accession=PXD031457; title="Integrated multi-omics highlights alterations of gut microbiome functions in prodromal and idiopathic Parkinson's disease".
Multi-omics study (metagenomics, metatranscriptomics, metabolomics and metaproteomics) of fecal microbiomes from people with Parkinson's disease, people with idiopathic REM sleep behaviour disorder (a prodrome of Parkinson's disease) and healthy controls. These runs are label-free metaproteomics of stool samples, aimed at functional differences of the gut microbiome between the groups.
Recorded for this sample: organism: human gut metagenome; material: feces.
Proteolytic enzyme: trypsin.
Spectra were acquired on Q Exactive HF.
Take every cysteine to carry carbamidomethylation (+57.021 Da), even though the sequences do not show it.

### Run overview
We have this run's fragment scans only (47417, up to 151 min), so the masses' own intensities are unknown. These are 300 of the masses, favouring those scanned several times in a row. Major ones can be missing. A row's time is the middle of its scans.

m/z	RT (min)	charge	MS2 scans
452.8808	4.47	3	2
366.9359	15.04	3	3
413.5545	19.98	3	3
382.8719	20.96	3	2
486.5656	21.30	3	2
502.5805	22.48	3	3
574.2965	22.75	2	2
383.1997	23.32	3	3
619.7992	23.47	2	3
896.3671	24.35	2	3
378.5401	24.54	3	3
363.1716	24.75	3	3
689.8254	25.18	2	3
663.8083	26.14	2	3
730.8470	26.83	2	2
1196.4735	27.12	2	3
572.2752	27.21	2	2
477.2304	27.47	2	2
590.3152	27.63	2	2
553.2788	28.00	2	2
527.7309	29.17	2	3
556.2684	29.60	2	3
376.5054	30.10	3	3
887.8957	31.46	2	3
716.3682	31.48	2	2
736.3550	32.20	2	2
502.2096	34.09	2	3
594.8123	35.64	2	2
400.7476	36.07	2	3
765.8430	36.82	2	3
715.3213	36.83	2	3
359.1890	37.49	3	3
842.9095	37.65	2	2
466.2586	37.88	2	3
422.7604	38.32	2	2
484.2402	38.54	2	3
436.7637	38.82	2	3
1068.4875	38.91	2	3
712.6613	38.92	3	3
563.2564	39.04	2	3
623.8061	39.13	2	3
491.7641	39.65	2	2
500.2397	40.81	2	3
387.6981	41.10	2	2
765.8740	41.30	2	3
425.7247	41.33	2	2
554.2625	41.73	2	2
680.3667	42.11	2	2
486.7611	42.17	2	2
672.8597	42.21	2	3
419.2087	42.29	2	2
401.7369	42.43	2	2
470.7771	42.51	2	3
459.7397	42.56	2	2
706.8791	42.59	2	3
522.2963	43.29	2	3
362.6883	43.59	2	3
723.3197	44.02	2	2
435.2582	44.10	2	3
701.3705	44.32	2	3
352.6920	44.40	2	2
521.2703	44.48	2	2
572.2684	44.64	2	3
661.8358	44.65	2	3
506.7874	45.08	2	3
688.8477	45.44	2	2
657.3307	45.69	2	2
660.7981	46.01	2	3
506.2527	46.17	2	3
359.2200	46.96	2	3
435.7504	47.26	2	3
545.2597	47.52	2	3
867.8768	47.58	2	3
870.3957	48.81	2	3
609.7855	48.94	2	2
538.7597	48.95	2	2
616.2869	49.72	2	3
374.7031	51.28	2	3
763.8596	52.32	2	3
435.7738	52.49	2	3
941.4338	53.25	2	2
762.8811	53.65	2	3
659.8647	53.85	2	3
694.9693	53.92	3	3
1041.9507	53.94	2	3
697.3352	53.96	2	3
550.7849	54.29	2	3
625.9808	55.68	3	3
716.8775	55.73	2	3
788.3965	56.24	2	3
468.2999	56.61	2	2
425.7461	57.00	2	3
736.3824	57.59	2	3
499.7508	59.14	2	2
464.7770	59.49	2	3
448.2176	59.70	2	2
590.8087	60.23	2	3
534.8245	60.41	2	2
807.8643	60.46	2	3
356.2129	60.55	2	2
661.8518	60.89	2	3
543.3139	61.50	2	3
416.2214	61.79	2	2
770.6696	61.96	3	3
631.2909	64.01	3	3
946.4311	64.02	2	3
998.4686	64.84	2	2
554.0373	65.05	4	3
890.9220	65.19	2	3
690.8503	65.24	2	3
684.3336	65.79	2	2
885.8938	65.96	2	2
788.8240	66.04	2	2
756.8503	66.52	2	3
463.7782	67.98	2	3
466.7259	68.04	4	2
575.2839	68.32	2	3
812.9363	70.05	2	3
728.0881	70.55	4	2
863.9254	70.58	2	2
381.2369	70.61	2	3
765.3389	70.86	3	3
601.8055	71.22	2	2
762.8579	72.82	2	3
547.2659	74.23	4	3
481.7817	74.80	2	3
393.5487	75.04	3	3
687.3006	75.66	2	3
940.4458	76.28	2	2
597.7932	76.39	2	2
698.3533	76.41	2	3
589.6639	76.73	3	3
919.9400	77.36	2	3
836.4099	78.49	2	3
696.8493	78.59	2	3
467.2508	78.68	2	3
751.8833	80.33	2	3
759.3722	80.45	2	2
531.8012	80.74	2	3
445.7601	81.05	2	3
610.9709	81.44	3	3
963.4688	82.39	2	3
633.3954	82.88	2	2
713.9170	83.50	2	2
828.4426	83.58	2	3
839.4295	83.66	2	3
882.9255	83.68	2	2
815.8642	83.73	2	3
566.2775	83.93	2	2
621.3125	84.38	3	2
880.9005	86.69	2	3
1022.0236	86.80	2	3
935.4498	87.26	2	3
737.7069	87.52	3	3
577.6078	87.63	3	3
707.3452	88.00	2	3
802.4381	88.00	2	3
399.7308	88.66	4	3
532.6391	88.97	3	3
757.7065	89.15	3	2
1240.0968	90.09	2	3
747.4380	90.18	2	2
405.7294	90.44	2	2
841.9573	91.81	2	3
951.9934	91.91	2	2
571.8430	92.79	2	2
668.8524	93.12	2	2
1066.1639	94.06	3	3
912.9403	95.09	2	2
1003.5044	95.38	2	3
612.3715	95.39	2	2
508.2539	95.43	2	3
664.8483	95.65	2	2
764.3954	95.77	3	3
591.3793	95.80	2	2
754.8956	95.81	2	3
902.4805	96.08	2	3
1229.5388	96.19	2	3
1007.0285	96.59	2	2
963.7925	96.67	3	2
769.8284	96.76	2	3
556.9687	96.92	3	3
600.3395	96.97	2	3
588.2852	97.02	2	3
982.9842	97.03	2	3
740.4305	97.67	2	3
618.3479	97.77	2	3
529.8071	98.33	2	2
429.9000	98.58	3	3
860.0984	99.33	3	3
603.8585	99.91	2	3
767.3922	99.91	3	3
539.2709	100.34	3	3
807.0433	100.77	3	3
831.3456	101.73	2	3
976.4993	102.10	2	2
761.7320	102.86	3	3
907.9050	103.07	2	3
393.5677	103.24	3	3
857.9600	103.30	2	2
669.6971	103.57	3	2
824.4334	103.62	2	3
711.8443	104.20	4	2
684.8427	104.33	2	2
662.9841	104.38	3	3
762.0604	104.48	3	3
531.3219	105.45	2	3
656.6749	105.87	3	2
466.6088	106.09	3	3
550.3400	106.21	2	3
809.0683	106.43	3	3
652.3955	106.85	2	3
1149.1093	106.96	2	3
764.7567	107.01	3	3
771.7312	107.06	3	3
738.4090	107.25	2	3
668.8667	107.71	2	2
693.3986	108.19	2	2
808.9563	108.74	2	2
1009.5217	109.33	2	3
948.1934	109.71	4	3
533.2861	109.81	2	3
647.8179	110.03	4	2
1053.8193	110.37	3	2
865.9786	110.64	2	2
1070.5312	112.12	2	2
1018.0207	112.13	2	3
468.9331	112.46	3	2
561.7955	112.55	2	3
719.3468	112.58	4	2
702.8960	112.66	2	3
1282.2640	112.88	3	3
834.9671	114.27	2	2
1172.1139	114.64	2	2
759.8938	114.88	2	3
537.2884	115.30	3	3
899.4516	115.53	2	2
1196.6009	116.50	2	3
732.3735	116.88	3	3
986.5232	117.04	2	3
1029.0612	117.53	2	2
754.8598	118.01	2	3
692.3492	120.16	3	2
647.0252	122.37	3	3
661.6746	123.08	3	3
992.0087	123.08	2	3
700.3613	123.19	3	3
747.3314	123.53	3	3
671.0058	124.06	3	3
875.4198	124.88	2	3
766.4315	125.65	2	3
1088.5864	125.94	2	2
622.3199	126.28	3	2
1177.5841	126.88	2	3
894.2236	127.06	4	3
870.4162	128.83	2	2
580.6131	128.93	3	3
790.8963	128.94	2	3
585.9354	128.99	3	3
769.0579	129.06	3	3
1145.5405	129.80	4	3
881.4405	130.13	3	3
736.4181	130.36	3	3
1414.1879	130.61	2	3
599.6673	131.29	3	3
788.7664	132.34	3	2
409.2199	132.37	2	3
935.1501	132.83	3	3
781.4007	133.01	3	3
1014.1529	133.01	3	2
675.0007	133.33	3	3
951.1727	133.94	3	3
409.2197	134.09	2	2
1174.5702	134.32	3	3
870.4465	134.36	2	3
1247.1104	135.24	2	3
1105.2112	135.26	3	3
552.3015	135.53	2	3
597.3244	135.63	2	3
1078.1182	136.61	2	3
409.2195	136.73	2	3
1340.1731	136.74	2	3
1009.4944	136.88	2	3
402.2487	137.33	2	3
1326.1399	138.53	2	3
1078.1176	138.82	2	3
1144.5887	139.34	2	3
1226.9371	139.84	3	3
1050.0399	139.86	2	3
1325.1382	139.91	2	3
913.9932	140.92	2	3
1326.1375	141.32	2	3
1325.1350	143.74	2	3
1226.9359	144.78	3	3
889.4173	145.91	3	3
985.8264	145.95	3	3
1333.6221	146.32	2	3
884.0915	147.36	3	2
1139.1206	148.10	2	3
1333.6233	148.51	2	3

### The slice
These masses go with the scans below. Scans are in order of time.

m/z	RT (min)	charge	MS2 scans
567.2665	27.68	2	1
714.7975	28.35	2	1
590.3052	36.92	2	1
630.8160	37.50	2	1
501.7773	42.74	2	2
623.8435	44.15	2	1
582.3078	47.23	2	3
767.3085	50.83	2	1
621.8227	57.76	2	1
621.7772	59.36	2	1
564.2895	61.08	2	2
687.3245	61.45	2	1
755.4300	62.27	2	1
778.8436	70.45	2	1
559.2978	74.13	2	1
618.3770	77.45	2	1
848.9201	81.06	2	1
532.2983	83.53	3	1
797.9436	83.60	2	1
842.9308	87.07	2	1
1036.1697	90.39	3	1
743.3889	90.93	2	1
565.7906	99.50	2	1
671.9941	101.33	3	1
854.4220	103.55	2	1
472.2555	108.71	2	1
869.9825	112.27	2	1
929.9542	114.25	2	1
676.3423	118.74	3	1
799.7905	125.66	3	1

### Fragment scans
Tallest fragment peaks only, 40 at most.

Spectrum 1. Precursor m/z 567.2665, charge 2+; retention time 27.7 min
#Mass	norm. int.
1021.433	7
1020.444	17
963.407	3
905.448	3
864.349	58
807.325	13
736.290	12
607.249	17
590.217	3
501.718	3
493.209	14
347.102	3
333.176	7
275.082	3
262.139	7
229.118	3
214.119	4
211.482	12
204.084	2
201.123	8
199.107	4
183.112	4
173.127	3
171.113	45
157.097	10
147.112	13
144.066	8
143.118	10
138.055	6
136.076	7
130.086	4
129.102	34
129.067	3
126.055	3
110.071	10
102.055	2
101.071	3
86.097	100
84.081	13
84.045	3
Putative peptide: IGVGAENCADK
Confidence in the match: near certain
Could also be: none close
Identified fragments: 84.045 = imm. E-H2O; 84.081 = imm. K-NH3; 86.097 = imm. L/I; 101.071 = int(GA-CO); 102.055 = imm. E; 129.067 = int(GA); 129.102 = y(1)-H2O; 130.086 = y(1)-NH3; 143.118 = a(2); 147.112 = y(1); 157.097 = int(GV); 171.113 = b(2); 214.119 = int(GVG); 262.139 = y(2); 275.082 = int(NC); 333.176 = y(3); 347.102 = int(CAD); 493.209 = y(4); 501.718 = y(10)-H2O 2+; 590.217 = y(5)-NH3; 607.249 = y(5); 736.290 = y(6); 807.325 = y(7); 864.349 = y(8); 963.407 = y(9); 1020.444 = y(10)

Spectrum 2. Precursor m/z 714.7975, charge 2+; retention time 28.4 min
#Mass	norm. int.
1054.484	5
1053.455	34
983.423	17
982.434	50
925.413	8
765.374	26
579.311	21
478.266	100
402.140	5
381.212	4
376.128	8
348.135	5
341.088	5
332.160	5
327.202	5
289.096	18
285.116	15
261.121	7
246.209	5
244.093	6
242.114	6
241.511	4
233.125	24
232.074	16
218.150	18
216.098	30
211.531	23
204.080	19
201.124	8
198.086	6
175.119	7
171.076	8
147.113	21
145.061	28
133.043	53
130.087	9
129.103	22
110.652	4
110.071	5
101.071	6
Putative peptide: SGACAGCGETPYAK
Confidence in the match: near certain
Could also be: none close
Identified fragments: 129.103 = y(1)-H2O; 130.087 = y(1)-NH3; 133.043 = imm. C(cam); 145.061 = b(2); 147.113 = y(1); 198.086 = b(3)-H2O; 201.124 = y(2)-NH3; 204.080 = int(AC-CO); 216.098 = b(3); 218.150 = y(2); 232.074 = int(AC); 261.121 = int(PY); 289.096 = int(GAC); 332.160 = int(PYA); 348.135 = a(4); 376.128 = b(4); 381.212 = y(3); 478.266 = y(4); 579.311 = y(5); 765.374 = y(7); 925.413 = y(8); 982.434 = y(9); 1053.455 = y(10)

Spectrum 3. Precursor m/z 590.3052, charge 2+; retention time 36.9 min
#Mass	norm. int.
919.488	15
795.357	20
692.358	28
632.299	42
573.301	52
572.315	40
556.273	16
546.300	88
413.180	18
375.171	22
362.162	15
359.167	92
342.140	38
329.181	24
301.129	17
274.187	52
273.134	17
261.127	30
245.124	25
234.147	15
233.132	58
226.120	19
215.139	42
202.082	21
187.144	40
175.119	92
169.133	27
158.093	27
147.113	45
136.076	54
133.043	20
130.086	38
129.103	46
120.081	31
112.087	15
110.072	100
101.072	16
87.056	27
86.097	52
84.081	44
Putative peptide: M(+15.99)LNITTGAQSK
Confidence in the match: near certain
Could also be: none close
Identified fragments: 84.081 = imm. K-NH3; 86.097 = imm. L/I; 87.056 = imm. N; 101.072 = imm. Q; 129.103 = y(1)-H2O; 130.086 = y(1)-NH3; 147.113 = y(1); 233.132 = a(2); 234.147 = y(2); 261.127 = b(2); 329.181 = int(NIT); 375.171 = b(3); 573.301 = y(6)-H2O; 692.358 = y(7); 919.488 = y(9)

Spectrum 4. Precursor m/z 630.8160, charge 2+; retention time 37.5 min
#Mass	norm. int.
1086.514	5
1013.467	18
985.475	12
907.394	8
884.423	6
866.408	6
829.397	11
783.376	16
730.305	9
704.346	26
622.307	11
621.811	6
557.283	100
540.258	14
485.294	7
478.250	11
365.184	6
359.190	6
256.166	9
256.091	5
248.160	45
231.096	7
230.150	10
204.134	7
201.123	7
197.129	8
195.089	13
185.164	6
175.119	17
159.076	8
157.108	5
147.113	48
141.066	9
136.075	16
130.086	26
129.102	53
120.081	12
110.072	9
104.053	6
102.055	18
Putative peptide: RVWDPETETK
Confidence in the match: near certain
Could also be: none close
Identified fragments: 102.055 = imm. E; 129.102 = y(1)-H2O; 130.086 = y(1)-NH3; 147.113 = y(1); 230.150 = y(2)-H2O; 231.096 = int(ET); 248.160 = y(2); 359.190 = y(3)-H2O; 478.250 = y(4); 540.258 = b(4)-NH3; 557.283 = b(4); 621.811 = precursor-H2O 2+; 704.346 = y(6); 783.376 = b(6); 866.408 = b(7)-H2O; 884.423 = b(7); 985.475 = a(8); 1013.467 = b(8); 1086.514 = y(9)-H2O

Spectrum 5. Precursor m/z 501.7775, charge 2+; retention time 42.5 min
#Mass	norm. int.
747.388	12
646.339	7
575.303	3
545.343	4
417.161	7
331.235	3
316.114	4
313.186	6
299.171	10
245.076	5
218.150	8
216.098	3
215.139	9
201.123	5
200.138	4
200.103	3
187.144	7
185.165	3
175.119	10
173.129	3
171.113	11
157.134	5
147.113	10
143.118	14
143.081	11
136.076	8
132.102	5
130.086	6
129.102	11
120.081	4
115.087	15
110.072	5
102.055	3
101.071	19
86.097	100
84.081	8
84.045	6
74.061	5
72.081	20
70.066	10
Putative peptide: AALTADEIAK
Confidence in the match: likely
Could also be: AAITADEIAK (long shot)
Leucine and isoleucine cannot be told apart here.
Identified fragments (best match): 74.061 = imm. T; 84.045 = imm. E-H2O; 84.081 = imm. K-NH3; 86.097 = imm. L/I; 102.055 = imm. E; 115.087 = a(2); 129.102 = y(1)-H2O; 130.086 = y(1)-NH3; 143.081 = b(2); 147.113 = y(1); 187.144 = int(LT-CO); 200.138 = y(2)-H2O; 201.123 = y(2)-NH3; 215.139 = int(LT); 218.150 = y(2); 245.076 = int(DE); 316.114 = int(ADE); 331.235 = y(3); 417.161 = int(TADE); 575.303 = y(5); 646.339 = y(6); 747.388 = y(7)

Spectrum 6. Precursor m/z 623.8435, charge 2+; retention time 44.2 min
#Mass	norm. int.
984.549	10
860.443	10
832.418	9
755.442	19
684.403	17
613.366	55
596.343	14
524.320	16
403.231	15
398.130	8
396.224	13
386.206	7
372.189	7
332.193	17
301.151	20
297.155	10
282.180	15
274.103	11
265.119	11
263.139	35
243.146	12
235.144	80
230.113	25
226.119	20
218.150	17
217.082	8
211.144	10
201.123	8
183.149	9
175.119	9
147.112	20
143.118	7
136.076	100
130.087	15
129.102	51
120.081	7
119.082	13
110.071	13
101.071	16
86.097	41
Putative peptide: VYTQAAPLANKA
Confidence in the match: near certain
Could also be: none close
Identified fragments: 86.097 = imm. L/I; 101.071 = imm. Q; 136.076 = imm. Y; 183.149 = int(PL-CO); 201.123 = y(2)-NH3; 211.144 = int(PL); 218.150 = y(2); 230.113 = int(TQ); 235.144 = a(2); 243.146 = int(NK); 263.139 = b(2); 265.119 = int(YT); 282.180 = int(APL); 301.151 = int(TQA); 332.193 = y(3); 372.189 = int(TQAA); 386.206 = y(4)-NH3; 396.224 = int(PLAN); 403.231 = y(4); 524.320 = int(PLANK); 596.343 = y(6)-NH3; 613.366 = y(6); 684.403 = y(7); 755.442 = y(8); 984.549 = y(10)

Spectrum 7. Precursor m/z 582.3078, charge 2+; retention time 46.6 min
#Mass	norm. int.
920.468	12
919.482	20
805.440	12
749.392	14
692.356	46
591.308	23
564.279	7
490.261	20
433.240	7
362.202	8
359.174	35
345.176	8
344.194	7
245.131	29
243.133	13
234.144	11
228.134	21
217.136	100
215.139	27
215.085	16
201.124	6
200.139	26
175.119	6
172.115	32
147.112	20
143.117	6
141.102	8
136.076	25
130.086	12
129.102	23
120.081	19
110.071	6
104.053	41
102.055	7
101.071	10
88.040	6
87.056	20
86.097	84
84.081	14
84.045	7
Against scan 3, the neutral mass is about 15.99 Da lighter. Recurring here: scan 3's y(1), y(2), y(7) and y(9). Moved by the same mass: scan 3's b(2) to 245.131, b(3) to 359.174.
Putative peptide: MLNITTGAQSK
Confidence in the match: near certain
Could also be: none close
Identified fragments: 84.045 = imm. Q-NH3; 84.081 = imm. K-NH3; 86.097 = imm. L/I; 87.056 = imm. N; 101.071 = imm. Q; 104.053 = imm. M; 129.102 = y(1)-H2O; 130.086 = y(1)-NH3; 147.112 = y(1); 200.139 = int(LN-CO); 215.139 = int(IT); 217.136 = a(2); 228.134 = int(LN); 234.144 = y(2); 245.131 = b(2); 344.194 = y(3)-H2O; 345.176 = y(3)-NH3; 359.174 = b(3); 362.202 = y(3); 433.240 = y(4); 490.261 = y(5); 591.308 = y(6); 692.356 = y(7); 805.440 = y(8); 919.482 = y(9)

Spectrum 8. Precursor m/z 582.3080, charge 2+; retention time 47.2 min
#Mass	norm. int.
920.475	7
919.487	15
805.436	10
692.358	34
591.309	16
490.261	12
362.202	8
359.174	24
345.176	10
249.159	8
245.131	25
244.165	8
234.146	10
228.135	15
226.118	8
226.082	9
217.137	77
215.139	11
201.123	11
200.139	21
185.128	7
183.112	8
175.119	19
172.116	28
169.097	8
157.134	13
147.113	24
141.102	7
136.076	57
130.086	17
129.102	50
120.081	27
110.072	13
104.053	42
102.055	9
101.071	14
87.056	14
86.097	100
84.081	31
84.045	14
The same precursor as scan 7. Shared peaks include that scan's y(1), y(2), y(3), y(5), y(6), y(7), y(8) and y(9).
Putative peptide: MLNITTGAQSK
Confidence in the match: near certain
Could also be: none close
Identified fragments: 84.045 = imm. Q-NH3; 84.081 = imm. K-NH3; 86.097 = imm. L/I; 87.056 = imm. N; 101.071 = imm. Q; 104.053 = imm. M; 129.102 = y(1)-H2O; 130.086 = y(1)-NH3; 147.113 = y(1); 200.139 = int(LN-CO); 215.139 = int(IT); 217.137 = a(2); 228.135 = int(LN); 234.146 = y(2); 245.131 = b(2); 345.176 = y(3)-NH3; 359.174 = b(3); 362.202 = y(3); 490.261 = y(5); 591.309 = y(6); 692.358 = y(7); 805.436 = y(8); 919.487 = y(9)

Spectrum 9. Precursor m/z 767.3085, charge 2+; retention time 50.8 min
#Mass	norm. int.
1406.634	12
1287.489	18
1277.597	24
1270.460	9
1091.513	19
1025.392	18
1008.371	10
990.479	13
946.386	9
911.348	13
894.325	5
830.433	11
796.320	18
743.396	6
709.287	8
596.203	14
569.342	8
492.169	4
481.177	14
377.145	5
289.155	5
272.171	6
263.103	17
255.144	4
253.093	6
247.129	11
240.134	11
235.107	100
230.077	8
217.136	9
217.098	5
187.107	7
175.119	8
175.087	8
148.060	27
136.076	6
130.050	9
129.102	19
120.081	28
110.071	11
Putative peptide: DFNDSLDHNNDVE
Confidence in the match: very likely
Could also be: none close
Identified fragments: 110.071 = imm. H; 120.081 = imm. F; 130.050 = y(1)-H2O; 148.060 = y(1); 230.077 = int(ND); 235.107 = a(2); 247.129 = y(2); 253.093 = int(DH); 263.103 = b(2); 377.145 = b(3); 481.177 = int(DHNN); 492.169 = b(4); 709.287 = y(6)-H2O; 1270.460 = b(11)-NH3; 1287.489 = b(11)

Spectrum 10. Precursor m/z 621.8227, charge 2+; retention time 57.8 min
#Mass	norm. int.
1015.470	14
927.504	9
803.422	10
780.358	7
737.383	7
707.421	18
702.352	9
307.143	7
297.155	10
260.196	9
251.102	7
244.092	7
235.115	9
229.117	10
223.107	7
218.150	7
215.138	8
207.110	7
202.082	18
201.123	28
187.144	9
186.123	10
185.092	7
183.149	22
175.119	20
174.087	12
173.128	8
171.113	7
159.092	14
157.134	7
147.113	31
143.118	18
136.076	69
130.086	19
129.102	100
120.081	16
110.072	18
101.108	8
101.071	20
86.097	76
Putative peptide: KVDYSFDQIK
Confidence in the match: near certain
Could also be: none close
Identified fragments: 86.097 = imm. L/I; 101.071 = imm. Q; 101.108 = a(1); 120.081 = imm. F; 129.102 = y(1)-H2O; 130.086 = y(1)-NH3; 136.076 = imm. Y; 147.113 = y(1); 260.196 = y(2); 737.383 = y(6); 1015.470 = y(8)

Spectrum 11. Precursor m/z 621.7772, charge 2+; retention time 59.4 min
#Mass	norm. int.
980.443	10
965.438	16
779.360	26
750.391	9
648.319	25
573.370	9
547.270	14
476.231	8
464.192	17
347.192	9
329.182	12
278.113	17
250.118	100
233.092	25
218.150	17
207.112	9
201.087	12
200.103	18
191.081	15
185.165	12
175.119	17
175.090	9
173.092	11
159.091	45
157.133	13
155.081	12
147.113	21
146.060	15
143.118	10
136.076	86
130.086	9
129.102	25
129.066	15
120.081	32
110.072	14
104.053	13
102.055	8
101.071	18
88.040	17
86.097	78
Putative peptide: NYWMTAEEAK
Confidence in the match: near certain
Could also be: none close
Identified fragments: 102.055 = imm. E; 104.053 = imm. M; 129.102 = y(1)-H2O; 130.086 = y(1)-NH3; 136.076 = imm. Y; 147.113 = y(1); 155.081 = int(TA-H2O); 159.091 = imm. W; 173.092 = int(TA); 201.087 = int(AE); 218.150 = y(2); 250.118 = a(2); 278.113 = b(2); 329.182 = y(3)-H2O; 347.192 = y(3); 464.192 = b(3); 476.231 = y(4); 547.270 = y(5); 648.319 = y(6); 779.360 = y(7); 965.438 = y(8)

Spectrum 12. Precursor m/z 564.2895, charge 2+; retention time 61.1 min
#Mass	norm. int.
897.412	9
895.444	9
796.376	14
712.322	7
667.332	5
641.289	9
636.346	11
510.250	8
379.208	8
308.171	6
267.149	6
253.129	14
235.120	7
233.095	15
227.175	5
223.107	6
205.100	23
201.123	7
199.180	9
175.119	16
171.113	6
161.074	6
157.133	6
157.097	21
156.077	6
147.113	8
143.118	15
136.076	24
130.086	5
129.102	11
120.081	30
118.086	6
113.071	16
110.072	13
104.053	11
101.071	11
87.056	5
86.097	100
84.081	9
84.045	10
Putative peptide: VAHAMMAQGIV
Confidence in the match: near certain
Could also be: none close
Identified fragments: 84.045 = imm. Q-NH3; 86.097 = imm. L/I; 101.071 = imm. Q; 104.053 = imm. M; 110.072 = imm. H; 118.086 = y(1); 143.118 = a(2); 171.113 = b(2); 308.171 = b(3); 379.208 = b(4); 510.250 = b(5); 641.289 = b(6); 712.322 = b(7); 897.412 = b(9)

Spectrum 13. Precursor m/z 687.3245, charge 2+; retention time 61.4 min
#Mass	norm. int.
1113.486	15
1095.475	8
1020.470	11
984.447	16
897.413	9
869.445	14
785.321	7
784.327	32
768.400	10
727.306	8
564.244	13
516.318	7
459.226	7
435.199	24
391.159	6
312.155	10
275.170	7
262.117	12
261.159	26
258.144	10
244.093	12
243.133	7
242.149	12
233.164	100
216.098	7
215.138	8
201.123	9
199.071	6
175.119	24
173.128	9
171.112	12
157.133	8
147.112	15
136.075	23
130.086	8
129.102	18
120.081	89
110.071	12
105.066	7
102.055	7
Putative peptide: FIESLGYECQK
Confidence in the match: near certain
Could also be: none close
Identified fragments: 102.055 = imm. E; 120.081 = imm. F; 129.102 = y(1)-H2O; 130.086 = y(1)-NH3; 136.075 = imm. Y; 147.112 = y(1); 171.112 = int(LG); 173.128 = int(SL-CO); 201.123 = int(SL); 215.138 = int(IE-CO); 233.164 = a(2); 243.133 = int(IE); 258.144 = y(2)-NH3; 261.159 = b(2); 275.170 = y(2); 435.199 = y(3); 459.226 = b(4)-H2O; 564.244 = y(4); 727.306 = y(5); 784.327 = y(6); 897.413 = y(7); 984.447 = y(8); 1095.475 = y(9)-H2O; 1113.486 = y(9)

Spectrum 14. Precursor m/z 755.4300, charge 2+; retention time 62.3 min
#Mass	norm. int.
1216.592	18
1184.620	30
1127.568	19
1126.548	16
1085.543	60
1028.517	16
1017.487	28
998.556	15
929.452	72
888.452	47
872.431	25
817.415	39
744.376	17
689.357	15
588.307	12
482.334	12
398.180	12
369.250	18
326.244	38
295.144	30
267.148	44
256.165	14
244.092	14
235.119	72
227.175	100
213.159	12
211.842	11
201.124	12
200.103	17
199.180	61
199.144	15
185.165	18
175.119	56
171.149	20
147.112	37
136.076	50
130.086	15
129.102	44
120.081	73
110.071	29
Putative peptide: no confident match

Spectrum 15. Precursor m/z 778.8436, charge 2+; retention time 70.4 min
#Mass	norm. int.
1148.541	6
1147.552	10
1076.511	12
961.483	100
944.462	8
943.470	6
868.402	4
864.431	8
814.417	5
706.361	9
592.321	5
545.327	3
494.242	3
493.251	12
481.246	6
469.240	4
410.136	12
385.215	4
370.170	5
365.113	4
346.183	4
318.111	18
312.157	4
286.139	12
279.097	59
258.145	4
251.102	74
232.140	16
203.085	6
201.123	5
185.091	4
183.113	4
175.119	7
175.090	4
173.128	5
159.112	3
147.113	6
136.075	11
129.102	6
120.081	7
Putative peptide: DYMADPSANVFNGR
Confidence in the match: near certain
Could also be: none close
Identified fragments: 120.081 = imm. F; 136.075 = imm. Y; 175.090 = int(MA-CO); 175.119 = y(1); 185.091 = int(PS); 203.085 = int(MA); 232.140 = y(2); 251.102 = a(2); 279.097 = b(2); 318.111 = int(MAD); 346.183 = y(3); 370.170 = int(PSAN); 410.136 = b(3); 469.240 = int(PSANV); 481.246 = y(9) 2+; 493.251 = y(4); 592.321 = y(5); 706.361 = y(6); 864.431 = y(8); 943.470 = y(9)-H2O; 944.462 = y(9)-NH3; 961.483 = y(9); 1076.511 = y(10); 1147.552 = y(11)

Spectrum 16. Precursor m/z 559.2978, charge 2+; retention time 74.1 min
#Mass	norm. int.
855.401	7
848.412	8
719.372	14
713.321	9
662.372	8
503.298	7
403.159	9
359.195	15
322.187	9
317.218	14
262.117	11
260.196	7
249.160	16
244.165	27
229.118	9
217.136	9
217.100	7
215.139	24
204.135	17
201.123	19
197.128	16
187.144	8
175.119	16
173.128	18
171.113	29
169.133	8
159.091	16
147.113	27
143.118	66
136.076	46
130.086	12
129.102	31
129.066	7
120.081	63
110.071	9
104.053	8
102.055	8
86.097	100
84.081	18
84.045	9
Putative peptide: GIVETDWIGK
Confidence in the match: near certain
Could also be: none close
Identified fragments: 84.045 = imm. E-H2O; 84.081 = imm. K-NH3; 86.097 = imm. L/I; 102.055 = imm. E; 129.102 = y(1)-H2O; 130.086 = y(1)-NH3; 143.118 = a(2); 147.113 = y(1); 159.091 = imm. W; 171.113 = b(2); 201.123 = int(VE-CO); 204.135 = y(2); 229.118 = int(VE); 317.218 = y(3); 403.159 = int(TDW); 503.298 = y(4); 719.372 = y(6); 848.412 = y(7)

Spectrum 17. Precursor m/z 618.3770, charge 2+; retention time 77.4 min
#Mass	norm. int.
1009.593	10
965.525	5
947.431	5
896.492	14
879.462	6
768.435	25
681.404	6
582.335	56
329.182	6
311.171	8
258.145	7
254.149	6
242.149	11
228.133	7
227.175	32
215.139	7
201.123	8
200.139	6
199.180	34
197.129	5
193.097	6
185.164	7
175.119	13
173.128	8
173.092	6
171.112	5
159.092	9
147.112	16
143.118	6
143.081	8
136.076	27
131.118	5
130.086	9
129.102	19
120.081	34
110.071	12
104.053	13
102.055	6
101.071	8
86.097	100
Putative peptide: LLLQSVPVGPGR
Confidence in the match: near certain
Could also be: none close
Identified fragments: 86.097 = imm. L/I; 101.071 = imm. Q; 175.119 = y(1); 197.129 = int(VP); 199.180 = a(2); 227.175 = b(2); 242.149 = int(LQ); 254.149 = int(PVG); 311.171 = int(VGPG); 329.182 = int(LQS); 582.335 = y(6); 681.404 = y(7); 768.435 = y(8); 879.462 = y(9)-NH3; 896.492 = y(9)

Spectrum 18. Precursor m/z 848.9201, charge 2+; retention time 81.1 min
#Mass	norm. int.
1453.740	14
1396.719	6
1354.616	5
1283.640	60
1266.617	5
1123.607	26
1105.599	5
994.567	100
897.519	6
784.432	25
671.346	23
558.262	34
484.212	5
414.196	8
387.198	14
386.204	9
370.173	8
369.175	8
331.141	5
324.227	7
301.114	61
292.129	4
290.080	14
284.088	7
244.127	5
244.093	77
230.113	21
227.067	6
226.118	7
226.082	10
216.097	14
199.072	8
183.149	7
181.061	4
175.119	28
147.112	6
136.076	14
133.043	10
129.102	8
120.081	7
Putative peptide: NEGICEPILLGNPDR
Confidence in the match: near certain
Could also be: none close
Identified fragments: 133.043 = imm. C(cam); 175.119 = y(1); 216.097 = a(2); 226.082 = b(2)-H2O; 227.067 = b(2)-NH3; 244.093 = b(2); 284.088 = b(3)-NH3; 290.080 = int(CE); 301.114 = b(3); 324.227 = int(PIL); 331.141 = int(GIC); 370.173 = y(3)-NH3; 386.204 = a(4); 387.198 = y(3); 414.196 = b(4); 484.212 = y(4)-NH3; 558.262 = y(5); 671.346 = y(6); 784.432 = y(7); 897.519 = y(8); 994.567 = y(9); 1105.599 = y(10)-H2O; 1123.607 = y(10); 1266.617 = y(11)-NH3; 1283.640 = y(11); 1396.719 = y(12); 1453.740 = y(13)

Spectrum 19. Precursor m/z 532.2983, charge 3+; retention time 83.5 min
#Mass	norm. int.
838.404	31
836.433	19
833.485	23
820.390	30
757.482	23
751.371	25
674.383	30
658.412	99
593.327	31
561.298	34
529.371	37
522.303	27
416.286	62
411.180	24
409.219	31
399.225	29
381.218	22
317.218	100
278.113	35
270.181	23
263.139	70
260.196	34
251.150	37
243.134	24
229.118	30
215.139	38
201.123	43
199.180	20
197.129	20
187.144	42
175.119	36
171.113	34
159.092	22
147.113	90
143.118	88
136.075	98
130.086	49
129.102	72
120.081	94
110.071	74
Putative peptide: GTLHLNDSVEIVGIK
Confidence in the match: near certain
Could also be: none close
Identified fragments: 110.071 = imm. H; 129.102 = y(1)-H2O; 130.086 = y(1)-NH3; 143.118 = int(GI-CO); 147.113 = y(1); 171.113 = int(GI); 187.144 = int(TL-CO); 197.129 = int(TL-H2O); 201.123 = int(VE-CO); 215.139 = int(TL); 229.118 = int(VE); 243.134 = int(EI); 251.150 = int(LH); 260.196 = y(2); 270.181 = int(IVG); 317.218 = y(3); 399.225 = int(EIVG); 409.219 = b(4); 416.286 = y(4); 522.303 = b(5); 529.371 = y(5); 658.412 = y(6); 751.371 = b(7); 757.482 = y(7); 820.390 = b(8)-H2O; 838.404 = b(8)

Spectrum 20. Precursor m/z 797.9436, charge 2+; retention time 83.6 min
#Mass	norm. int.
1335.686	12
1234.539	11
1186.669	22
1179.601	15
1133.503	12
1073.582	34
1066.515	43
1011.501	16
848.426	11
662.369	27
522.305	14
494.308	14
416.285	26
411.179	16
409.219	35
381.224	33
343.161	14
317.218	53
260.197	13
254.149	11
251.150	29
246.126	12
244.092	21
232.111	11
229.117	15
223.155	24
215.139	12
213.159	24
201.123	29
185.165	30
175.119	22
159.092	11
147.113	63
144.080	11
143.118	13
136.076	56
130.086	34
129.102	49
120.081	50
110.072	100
Same neutral mass as scan 19, at another charge and at about the same time. Shared peaks include scan 19's b(4), b(5), y(1), y(2), y(3) and y(4).
Putative peptide: GTLHLNDSVEIVGIK
Confidence in the match: near certain
Could also be: none close
Identified fragments: 110.072 = imm. H; 129.102 = y(1)-H2O; 130.086 = y(1)-NH3; 147.113 = y(1); 185.165 = int(IV-CO); 201.123 = int(VE-CO); 213.159 = int(IV); 215.139 = int(TL); 223.155 = int(LH-CO); 229.117 = int(VE); 251.150 = int(LH); 254.149 = b(3)-H2O; 260.197 = y(2); 317.218 = y(3); 343.161 = int(LND); 381.224 = a(4); 409.219 = b(4); 416.285 = y(4); 494.308 = a(5); 522.305 = b(5); 662.369 = y(12) 2+; 1066.515 = b(10); 1073.582 = y(10); 1179.601 = b(11); 1186.669 = y(11); 1335.686 = b(13)

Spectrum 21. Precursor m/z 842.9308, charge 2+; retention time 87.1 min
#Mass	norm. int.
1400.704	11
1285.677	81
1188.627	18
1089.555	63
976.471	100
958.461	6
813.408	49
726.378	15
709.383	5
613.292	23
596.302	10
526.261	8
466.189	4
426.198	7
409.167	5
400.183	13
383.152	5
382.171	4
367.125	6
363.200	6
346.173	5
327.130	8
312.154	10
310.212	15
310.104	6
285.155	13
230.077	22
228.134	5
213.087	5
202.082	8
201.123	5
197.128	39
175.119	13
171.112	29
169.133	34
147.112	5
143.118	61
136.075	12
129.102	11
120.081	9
Putative peptide: GINDPVIYSISYSTR
Confidence in the match: near certain
Could also be: none close
Identified fragments: 136.075 = imm. Y; 143.118 = a(2); 169.133 = int(PV-CO); 171.112 = b(2); 175.119 = y(1); 197.128 = int(PV); 201.123 = int(SI); 202.082 = int(ND-CO); 213.087 = int(DP); 228.134 = int(IN); 230.077 = int(ND); 285.155 = b(3); 310.212 = int(PVI); 312.154 = int(DPV); 327.130 = int(NDP); 346.173 = y(3)-NH3; 363.200 = y(3); 382.171 = b(4)-H2O; 383.152 = b(4)-NH3; 400.183 = b(4); 426.198 = int(NDPV); 526.261 = y(4); 596.302 = b(6); 613.292 = y(5); 709.383 = b(7); 726.378 = y(6); 813.408 = y(7); 958.461 = y(8)-H2O; 976.471 = y(8); 1089.555 = y(9); 1188.627 = y(10); 1285.677 = y(11); 1400.704 = y(12)

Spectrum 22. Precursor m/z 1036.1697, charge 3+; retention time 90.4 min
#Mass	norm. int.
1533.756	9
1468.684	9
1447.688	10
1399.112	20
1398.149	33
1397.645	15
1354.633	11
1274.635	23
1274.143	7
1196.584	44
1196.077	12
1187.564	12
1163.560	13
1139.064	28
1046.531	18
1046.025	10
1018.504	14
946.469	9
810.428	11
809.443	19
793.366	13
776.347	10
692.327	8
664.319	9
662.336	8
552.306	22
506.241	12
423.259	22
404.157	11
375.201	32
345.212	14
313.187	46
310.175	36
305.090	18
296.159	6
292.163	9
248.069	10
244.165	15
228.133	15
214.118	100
Putative peptide: NVVSCGVNGETVELDRPINEDASVELYK
Confidence in the match: very likely
Could also be: none close
Identified fragments: 214.118 = b(2); 228.133 = int(IN); 248.069 = int(SC); 292.163 = y(2)-H2O; 296.159 = b(3)-NH3; 305.090 = int(SCG); 310.175 = y(2); 313.187 = b(3); 404.157 = int(VSCG); 423.259 = y(3); 552.306 = y(4); 809.443 = y(7); 1018.504 = b(19)-H2O 2+; 1046.025 = y(18) 2+; 1046.531 = y(18) 2+ M+1; 1139.064 = y(20) 2+; 1187.564 = y(21)-NH3 2+; 1196.077 = y(21) 2+; 1274.143 = y(23) 2+; 1397.645 = y(25) 2+; 1398.149 = y(25) 2+ M+1

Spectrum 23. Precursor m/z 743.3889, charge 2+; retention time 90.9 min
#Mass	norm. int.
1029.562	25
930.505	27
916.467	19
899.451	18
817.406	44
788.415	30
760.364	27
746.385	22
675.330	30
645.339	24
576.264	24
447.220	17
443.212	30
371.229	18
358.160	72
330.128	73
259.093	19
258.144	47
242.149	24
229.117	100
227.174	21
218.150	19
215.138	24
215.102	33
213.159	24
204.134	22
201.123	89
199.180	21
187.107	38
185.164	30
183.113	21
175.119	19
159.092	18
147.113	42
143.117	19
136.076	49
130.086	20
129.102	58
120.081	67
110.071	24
Putative peptide: VEEVLQIVENDAK
Confidence in the match: very likely
Could also be: none close
Identified fragments: 129.102 = y(1)-H2O; 130.086 = y(1)-NH3; 147.113 = y(1); 201.123 = a(2); 218.150 = y(2); 229.117 = b(2); 358.160 = b(3); 447.220 = y(4); 576.264 = y(5); 675.330 = y(6); 788.415 = y(7); 899.451 = y(8)-NH3; 916.467 = y(8); 1029.562 = y(9)

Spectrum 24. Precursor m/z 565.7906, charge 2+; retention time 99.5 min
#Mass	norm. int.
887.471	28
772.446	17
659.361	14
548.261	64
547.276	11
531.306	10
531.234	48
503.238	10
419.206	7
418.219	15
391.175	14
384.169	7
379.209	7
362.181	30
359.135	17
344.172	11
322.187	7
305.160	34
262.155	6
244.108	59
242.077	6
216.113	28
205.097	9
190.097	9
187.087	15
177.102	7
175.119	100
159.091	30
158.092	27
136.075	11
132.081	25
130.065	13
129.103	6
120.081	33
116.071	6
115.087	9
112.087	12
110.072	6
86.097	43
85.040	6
Putative peptide: GWDLQIGWR
Confidence in the match: near certain
Could also be: none close
Identified fragments: 86.097 = imm. L/I; 112.087 = imm. R-NH3; 158.092 = y(1)-NH3; 159.091 = imm. W; 175.119 = y(1); 216.113 = a(2); 244.108 = b(2); 344.172 = y(2)-NH3; 359.135 = b(3); 418.219 = y(3); 531.306 = y(4); 659.361 = y(5); 772.446 = y(6); 887.471 = y(7)

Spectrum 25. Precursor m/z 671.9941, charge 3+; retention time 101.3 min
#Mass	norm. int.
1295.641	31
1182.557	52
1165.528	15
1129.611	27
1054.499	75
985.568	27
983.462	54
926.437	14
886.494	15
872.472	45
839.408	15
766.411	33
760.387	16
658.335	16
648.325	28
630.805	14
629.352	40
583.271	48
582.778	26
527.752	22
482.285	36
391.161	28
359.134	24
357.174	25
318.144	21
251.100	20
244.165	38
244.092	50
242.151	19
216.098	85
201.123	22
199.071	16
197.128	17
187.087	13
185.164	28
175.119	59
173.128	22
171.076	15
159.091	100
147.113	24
Putative peptide: TNFDQLLQAGCHFGHLR
Confidence in the match: near certain
Could also be: none close
Identified fragments: 175.119 = y(1); 199.071 = b(2)-NH3; 216.098 = b(2); 242.151 = int(QL); 244.092 = int(DQ); 357.174 = int(DQL); 391.161 = int(FDQ); 482.285 = y(4); 527.752 = y(9) 2+; 583.271 = y(10)-NH3 2+; 629.352 = y(5); 648.325 = y(11) 2+; 760.387 = y(13)-NH3 2+; 766.411 = y(6); 926.437 = y(7); 983.462 = y(8); 1054.499 = y(9); 1165.528 = y(10)-NH3; 1182.557 = y(10); 1295.641 = y(11)

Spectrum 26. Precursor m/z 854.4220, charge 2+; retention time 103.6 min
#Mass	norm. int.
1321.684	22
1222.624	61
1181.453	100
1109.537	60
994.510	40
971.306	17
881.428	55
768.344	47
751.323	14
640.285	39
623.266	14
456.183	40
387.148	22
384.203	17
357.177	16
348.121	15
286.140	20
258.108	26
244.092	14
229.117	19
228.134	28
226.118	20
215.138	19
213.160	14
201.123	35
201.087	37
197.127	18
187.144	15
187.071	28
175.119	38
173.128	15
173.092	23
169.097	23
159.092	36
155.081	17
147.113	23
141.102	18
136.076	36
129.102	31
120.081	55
Putative peptide: AEGEVLDIIQGTCFR
Confidence in the match: near certain
Could also be: none close
Identified fragments: 120.081 = imm. F; 173.092 = a(2); 175.119 = y(1); 187.071 = int(EG); 201.087 = b(2); 201.123 = int(EV-CO); 213.160 = int(VL); 229.117 = int(EV); 258.108 = b(3); 286.140 = int(GEV); 387.148 = b(4); 640.285 = y(5); 751.323 = y(6)-NH3; 768.344 = y(6); 881.428 = y(7); 994.510 = y(8); 1109.537 = y(9); 1222.624 = y(10); 1321.684 = y(11)

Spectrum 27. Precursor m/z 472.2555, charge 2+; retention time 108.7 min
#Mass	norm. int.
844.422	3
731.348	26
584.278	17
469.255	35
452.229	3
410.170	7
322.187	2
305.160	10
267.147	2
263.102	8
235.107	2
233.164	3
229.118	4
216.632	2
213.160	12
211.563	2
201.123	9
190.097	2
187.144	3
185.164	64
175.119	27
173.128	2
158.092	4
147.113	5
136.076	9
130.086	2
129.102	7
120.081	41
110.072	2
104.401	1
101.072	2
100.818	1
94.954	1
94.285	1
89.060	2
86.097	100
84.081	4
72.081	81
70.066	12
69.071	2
Putative peptide: VLFDFFR
Confidence in the match: near certain
Could also be: none close
Identified fragments: 72.081 = imm. V; 86.097 = imm. L/I; 120.081 = imm. F; 158.092 = y(1)-NH3; 175.119 = y(1); 185.164 = a(2); 213.160 = b(2); 235.107 = int(FD-CO); 263.102 = int(FD); 305.160 = y(2)-NH3; 322.187 = y(2); 410.170 = int(FDF); 452.229 = y(3)-NH3; 469.255 = y(3); 584.278 = y(4); 731.348 = y(5)

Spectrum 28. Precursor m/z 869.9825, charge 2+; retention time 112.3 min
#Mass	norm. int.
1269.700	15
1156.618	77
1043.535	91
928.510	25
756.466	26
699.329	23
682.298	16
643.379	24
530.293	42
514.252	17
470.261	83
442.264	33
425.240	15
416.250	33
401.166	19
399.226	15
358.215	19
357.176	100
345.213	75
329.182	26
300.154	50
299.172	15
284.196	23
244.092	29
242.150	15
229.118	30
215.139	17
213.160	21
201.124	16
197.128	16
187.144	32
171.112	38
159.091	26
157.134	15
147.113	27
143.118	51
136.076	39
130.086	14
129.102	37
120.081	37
Putative peptide: GIIDAILS(+27.99)GDILNAPTK
Confidence in the match: very likely
Could also be: none close
Identified fragments: 129.102 = y(1)-H2O; 130.086 = y(1)-NH3; 143.118 = a(2); 147.113 = y(1); 171.112 = b(2); 201.124 = int(ID-CO); 229.118 = int(ID); 284.196 = b(3); 299.172 = int(LNA); 300.154 = int(IDA); 345.213 = y(3); 399.226 = b(4); 401.166 = int(LS(+27.99)GD); 416.250 = y(4); 442.264 = a(5); 470.261 = b(5); 530.293 = y(5); 643.379 = y(6); 756.466 = y(7); 928.510 = y(9); 1043.535 = y(10); 1156.618 = y(11); 1269.700 = y(12)

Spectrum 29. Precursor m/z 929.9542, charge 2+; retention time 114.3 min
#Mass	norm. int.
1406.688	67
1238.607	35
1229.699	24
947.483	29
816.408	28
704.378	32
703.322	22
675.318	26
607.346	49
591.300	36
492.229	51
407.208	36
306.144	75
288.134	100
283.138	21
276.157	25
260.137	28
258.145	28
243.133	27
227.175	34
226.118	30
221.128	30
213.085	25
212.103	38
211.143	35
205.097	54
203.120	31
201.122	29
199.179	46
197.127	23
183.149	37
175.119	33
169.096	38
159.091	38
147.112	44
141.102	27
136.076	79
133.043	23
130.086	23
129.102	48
Putative peptide: FGTFPAGSFGWIVSEEK
Confidence in the match: near certain
Could also be: none close
Identified fragments: 129.102 = y(1)-H2O; 130.086 = y(1)-NH3; 141.102 = int(PA-CO); 147.112 = y(1); 159.091 = imm. W; 169.096 = int(PA); 205.097 = b(2); 226.118 = int(PAG); 258.145 = y(2)-H2O; 276.157 = y(2); 288.134 = b(3)-H2O; 306.144 = b(3); 492.229 = y(4); 591.300 = y(5); 704.378 = y(6); 947.483 = y(8); 1238.607 = y(11); 1406.688 = y(13)

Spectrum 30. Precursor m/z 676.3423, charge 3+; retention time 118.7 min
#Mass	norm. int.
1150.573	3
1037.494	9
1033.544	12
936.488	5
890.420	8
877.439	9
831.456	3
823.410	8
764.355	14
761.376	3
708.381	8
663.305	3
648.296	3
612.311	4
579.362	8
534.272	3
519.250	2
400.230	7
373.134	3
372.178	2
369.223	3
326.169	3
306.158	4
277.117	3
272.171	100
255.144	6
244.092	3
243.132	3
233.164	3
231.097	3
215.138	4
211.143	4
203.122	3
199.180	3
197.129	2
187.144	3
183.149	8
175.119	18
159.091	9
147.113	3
Putative peptide: FKDQEIEFIITEFDPR
Confidence in the match: near certain
Could also be: none close
Identified fragments: 175.119 = y(1); 187.144 = int(IT-CO); 197.129 = int(IT-H2O); 215.138 = int(IT); 231.097 = int(TE); 243.132 = int(EI); 244.092 = int(DQ); 255.144 = y(2)-NH3; 272.171 = y(2); 277.117 = int(EF); 372.178 = int(EIE); 373.134 = int(DQE); 519.250 = b(4); 534.272 = y(4); 648.296 = b(5); 663.305 = y(5); 761.376 = b(6); 764.355 = y(6); 877.439 = y(7); 890.420 = b(7); 1037.494 = b(8); 1150.573 = b(9)

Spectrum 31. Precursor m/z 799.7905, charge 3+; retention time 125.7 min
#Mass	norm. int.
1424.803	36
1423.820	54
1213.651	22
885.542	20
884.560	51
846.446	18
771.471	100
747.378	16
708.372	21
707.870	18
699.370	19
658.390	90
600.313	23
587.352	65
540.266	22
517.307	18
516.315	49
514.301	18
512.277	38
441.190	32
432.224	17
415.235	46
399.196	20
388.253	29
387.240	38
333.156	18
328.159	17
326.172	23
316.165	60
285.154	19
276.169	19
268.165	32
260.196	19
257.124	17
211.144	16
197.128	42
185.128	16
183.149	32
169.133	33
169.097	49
Putative peptide: VPAFVNAFKPIDDVILAAGAGAIK
Confidence in the match: near certain
Could also be: none close
Identified fragments: 169.097 = int(PA); 169.133 = a(2); 183.149 = int(PI-CO); 185.128 = int(LA); 197.128 = b(2); 211.144 = int(PI); 257.124 = int(AGAG); 260.196 = y(2); 268.165 = b(3); 276.169 = int(FK); 285.154 = int(VNA); 316.165 = int(PAF); 326.172 = int(PID); 333.156 = int(NAF); 387.240 = a(4); 388.253 = y(4); 415.235 = b(4); 432.224 = int(AFVN); 514.301 = b(5); 516.315 = y(6); 540.266 = int(PIDDV); 587.352 = y(7); 600.313 = int(PAFVNA); 658.390 = y(8); 699.370 = b(7); 707.870 = b(13) 2+; 708.372 = b(13) 2+ M+1; 771.471 = y(9); 846.446 = b(8); 884.560 = y(10); 1423.820 = y(15)

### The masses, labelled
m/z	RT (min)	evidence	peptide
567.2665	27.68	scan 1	IGVGAENCADK
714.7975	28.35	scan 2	SGACAGCGETPYAK
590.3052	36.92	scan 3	M(+15.99)LNITTGAQSK
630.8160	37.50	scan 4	RVWDPETETK
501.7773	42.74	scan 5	AALTADEIAK (I or L uncertain)
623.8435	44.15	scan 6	VYTQAAPLANKA
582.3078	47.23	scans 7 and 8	MLNITTGAQSK
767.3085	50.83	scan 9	DFNDSLDHNNDVE
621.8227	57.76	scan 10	KVDYSFDQIK
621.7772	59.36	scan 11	NYWMTAEEAK
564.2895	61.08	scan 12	VAHAMMAQGIV
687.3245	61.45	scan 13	FIESLGYECQK
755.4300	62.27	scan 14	unknown
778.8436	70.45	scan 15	DYMADPSANVFNGR
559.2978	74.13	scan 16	GIVETDWIGK
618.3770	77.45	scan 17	LLLQSVPVGPGR
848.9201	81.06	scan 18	NEGICEPILLGNPDR
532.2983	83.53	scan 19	GTLHLNDSVEIVGIK
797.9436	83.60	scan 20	GTLHLNDSVEIVGIK
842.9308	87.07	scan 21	GINDPVIYSISYSTR
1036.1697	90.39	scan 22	NVVSCGVNGETVELDRPINEDASVELYK
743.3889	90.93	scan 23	VEEVLQIVENDAK
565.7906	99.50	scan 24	GWDLQIGWR
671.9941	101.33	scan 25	TNFDQLLQAGCHFGHLR
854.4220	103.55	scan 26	AEGEVLDIIQGTCFR
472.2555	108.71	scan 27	VLFDFFR
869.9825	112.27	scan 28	GIIDAILS(+27.99)GDILNAPTK
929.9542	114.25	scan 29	FGTFPAGSFGWIVSEEK
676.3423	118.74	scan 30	FKDQEIEFIITEFDPR
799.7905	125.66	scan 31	VPAFVNAFKPIDDVILAAGAGAIK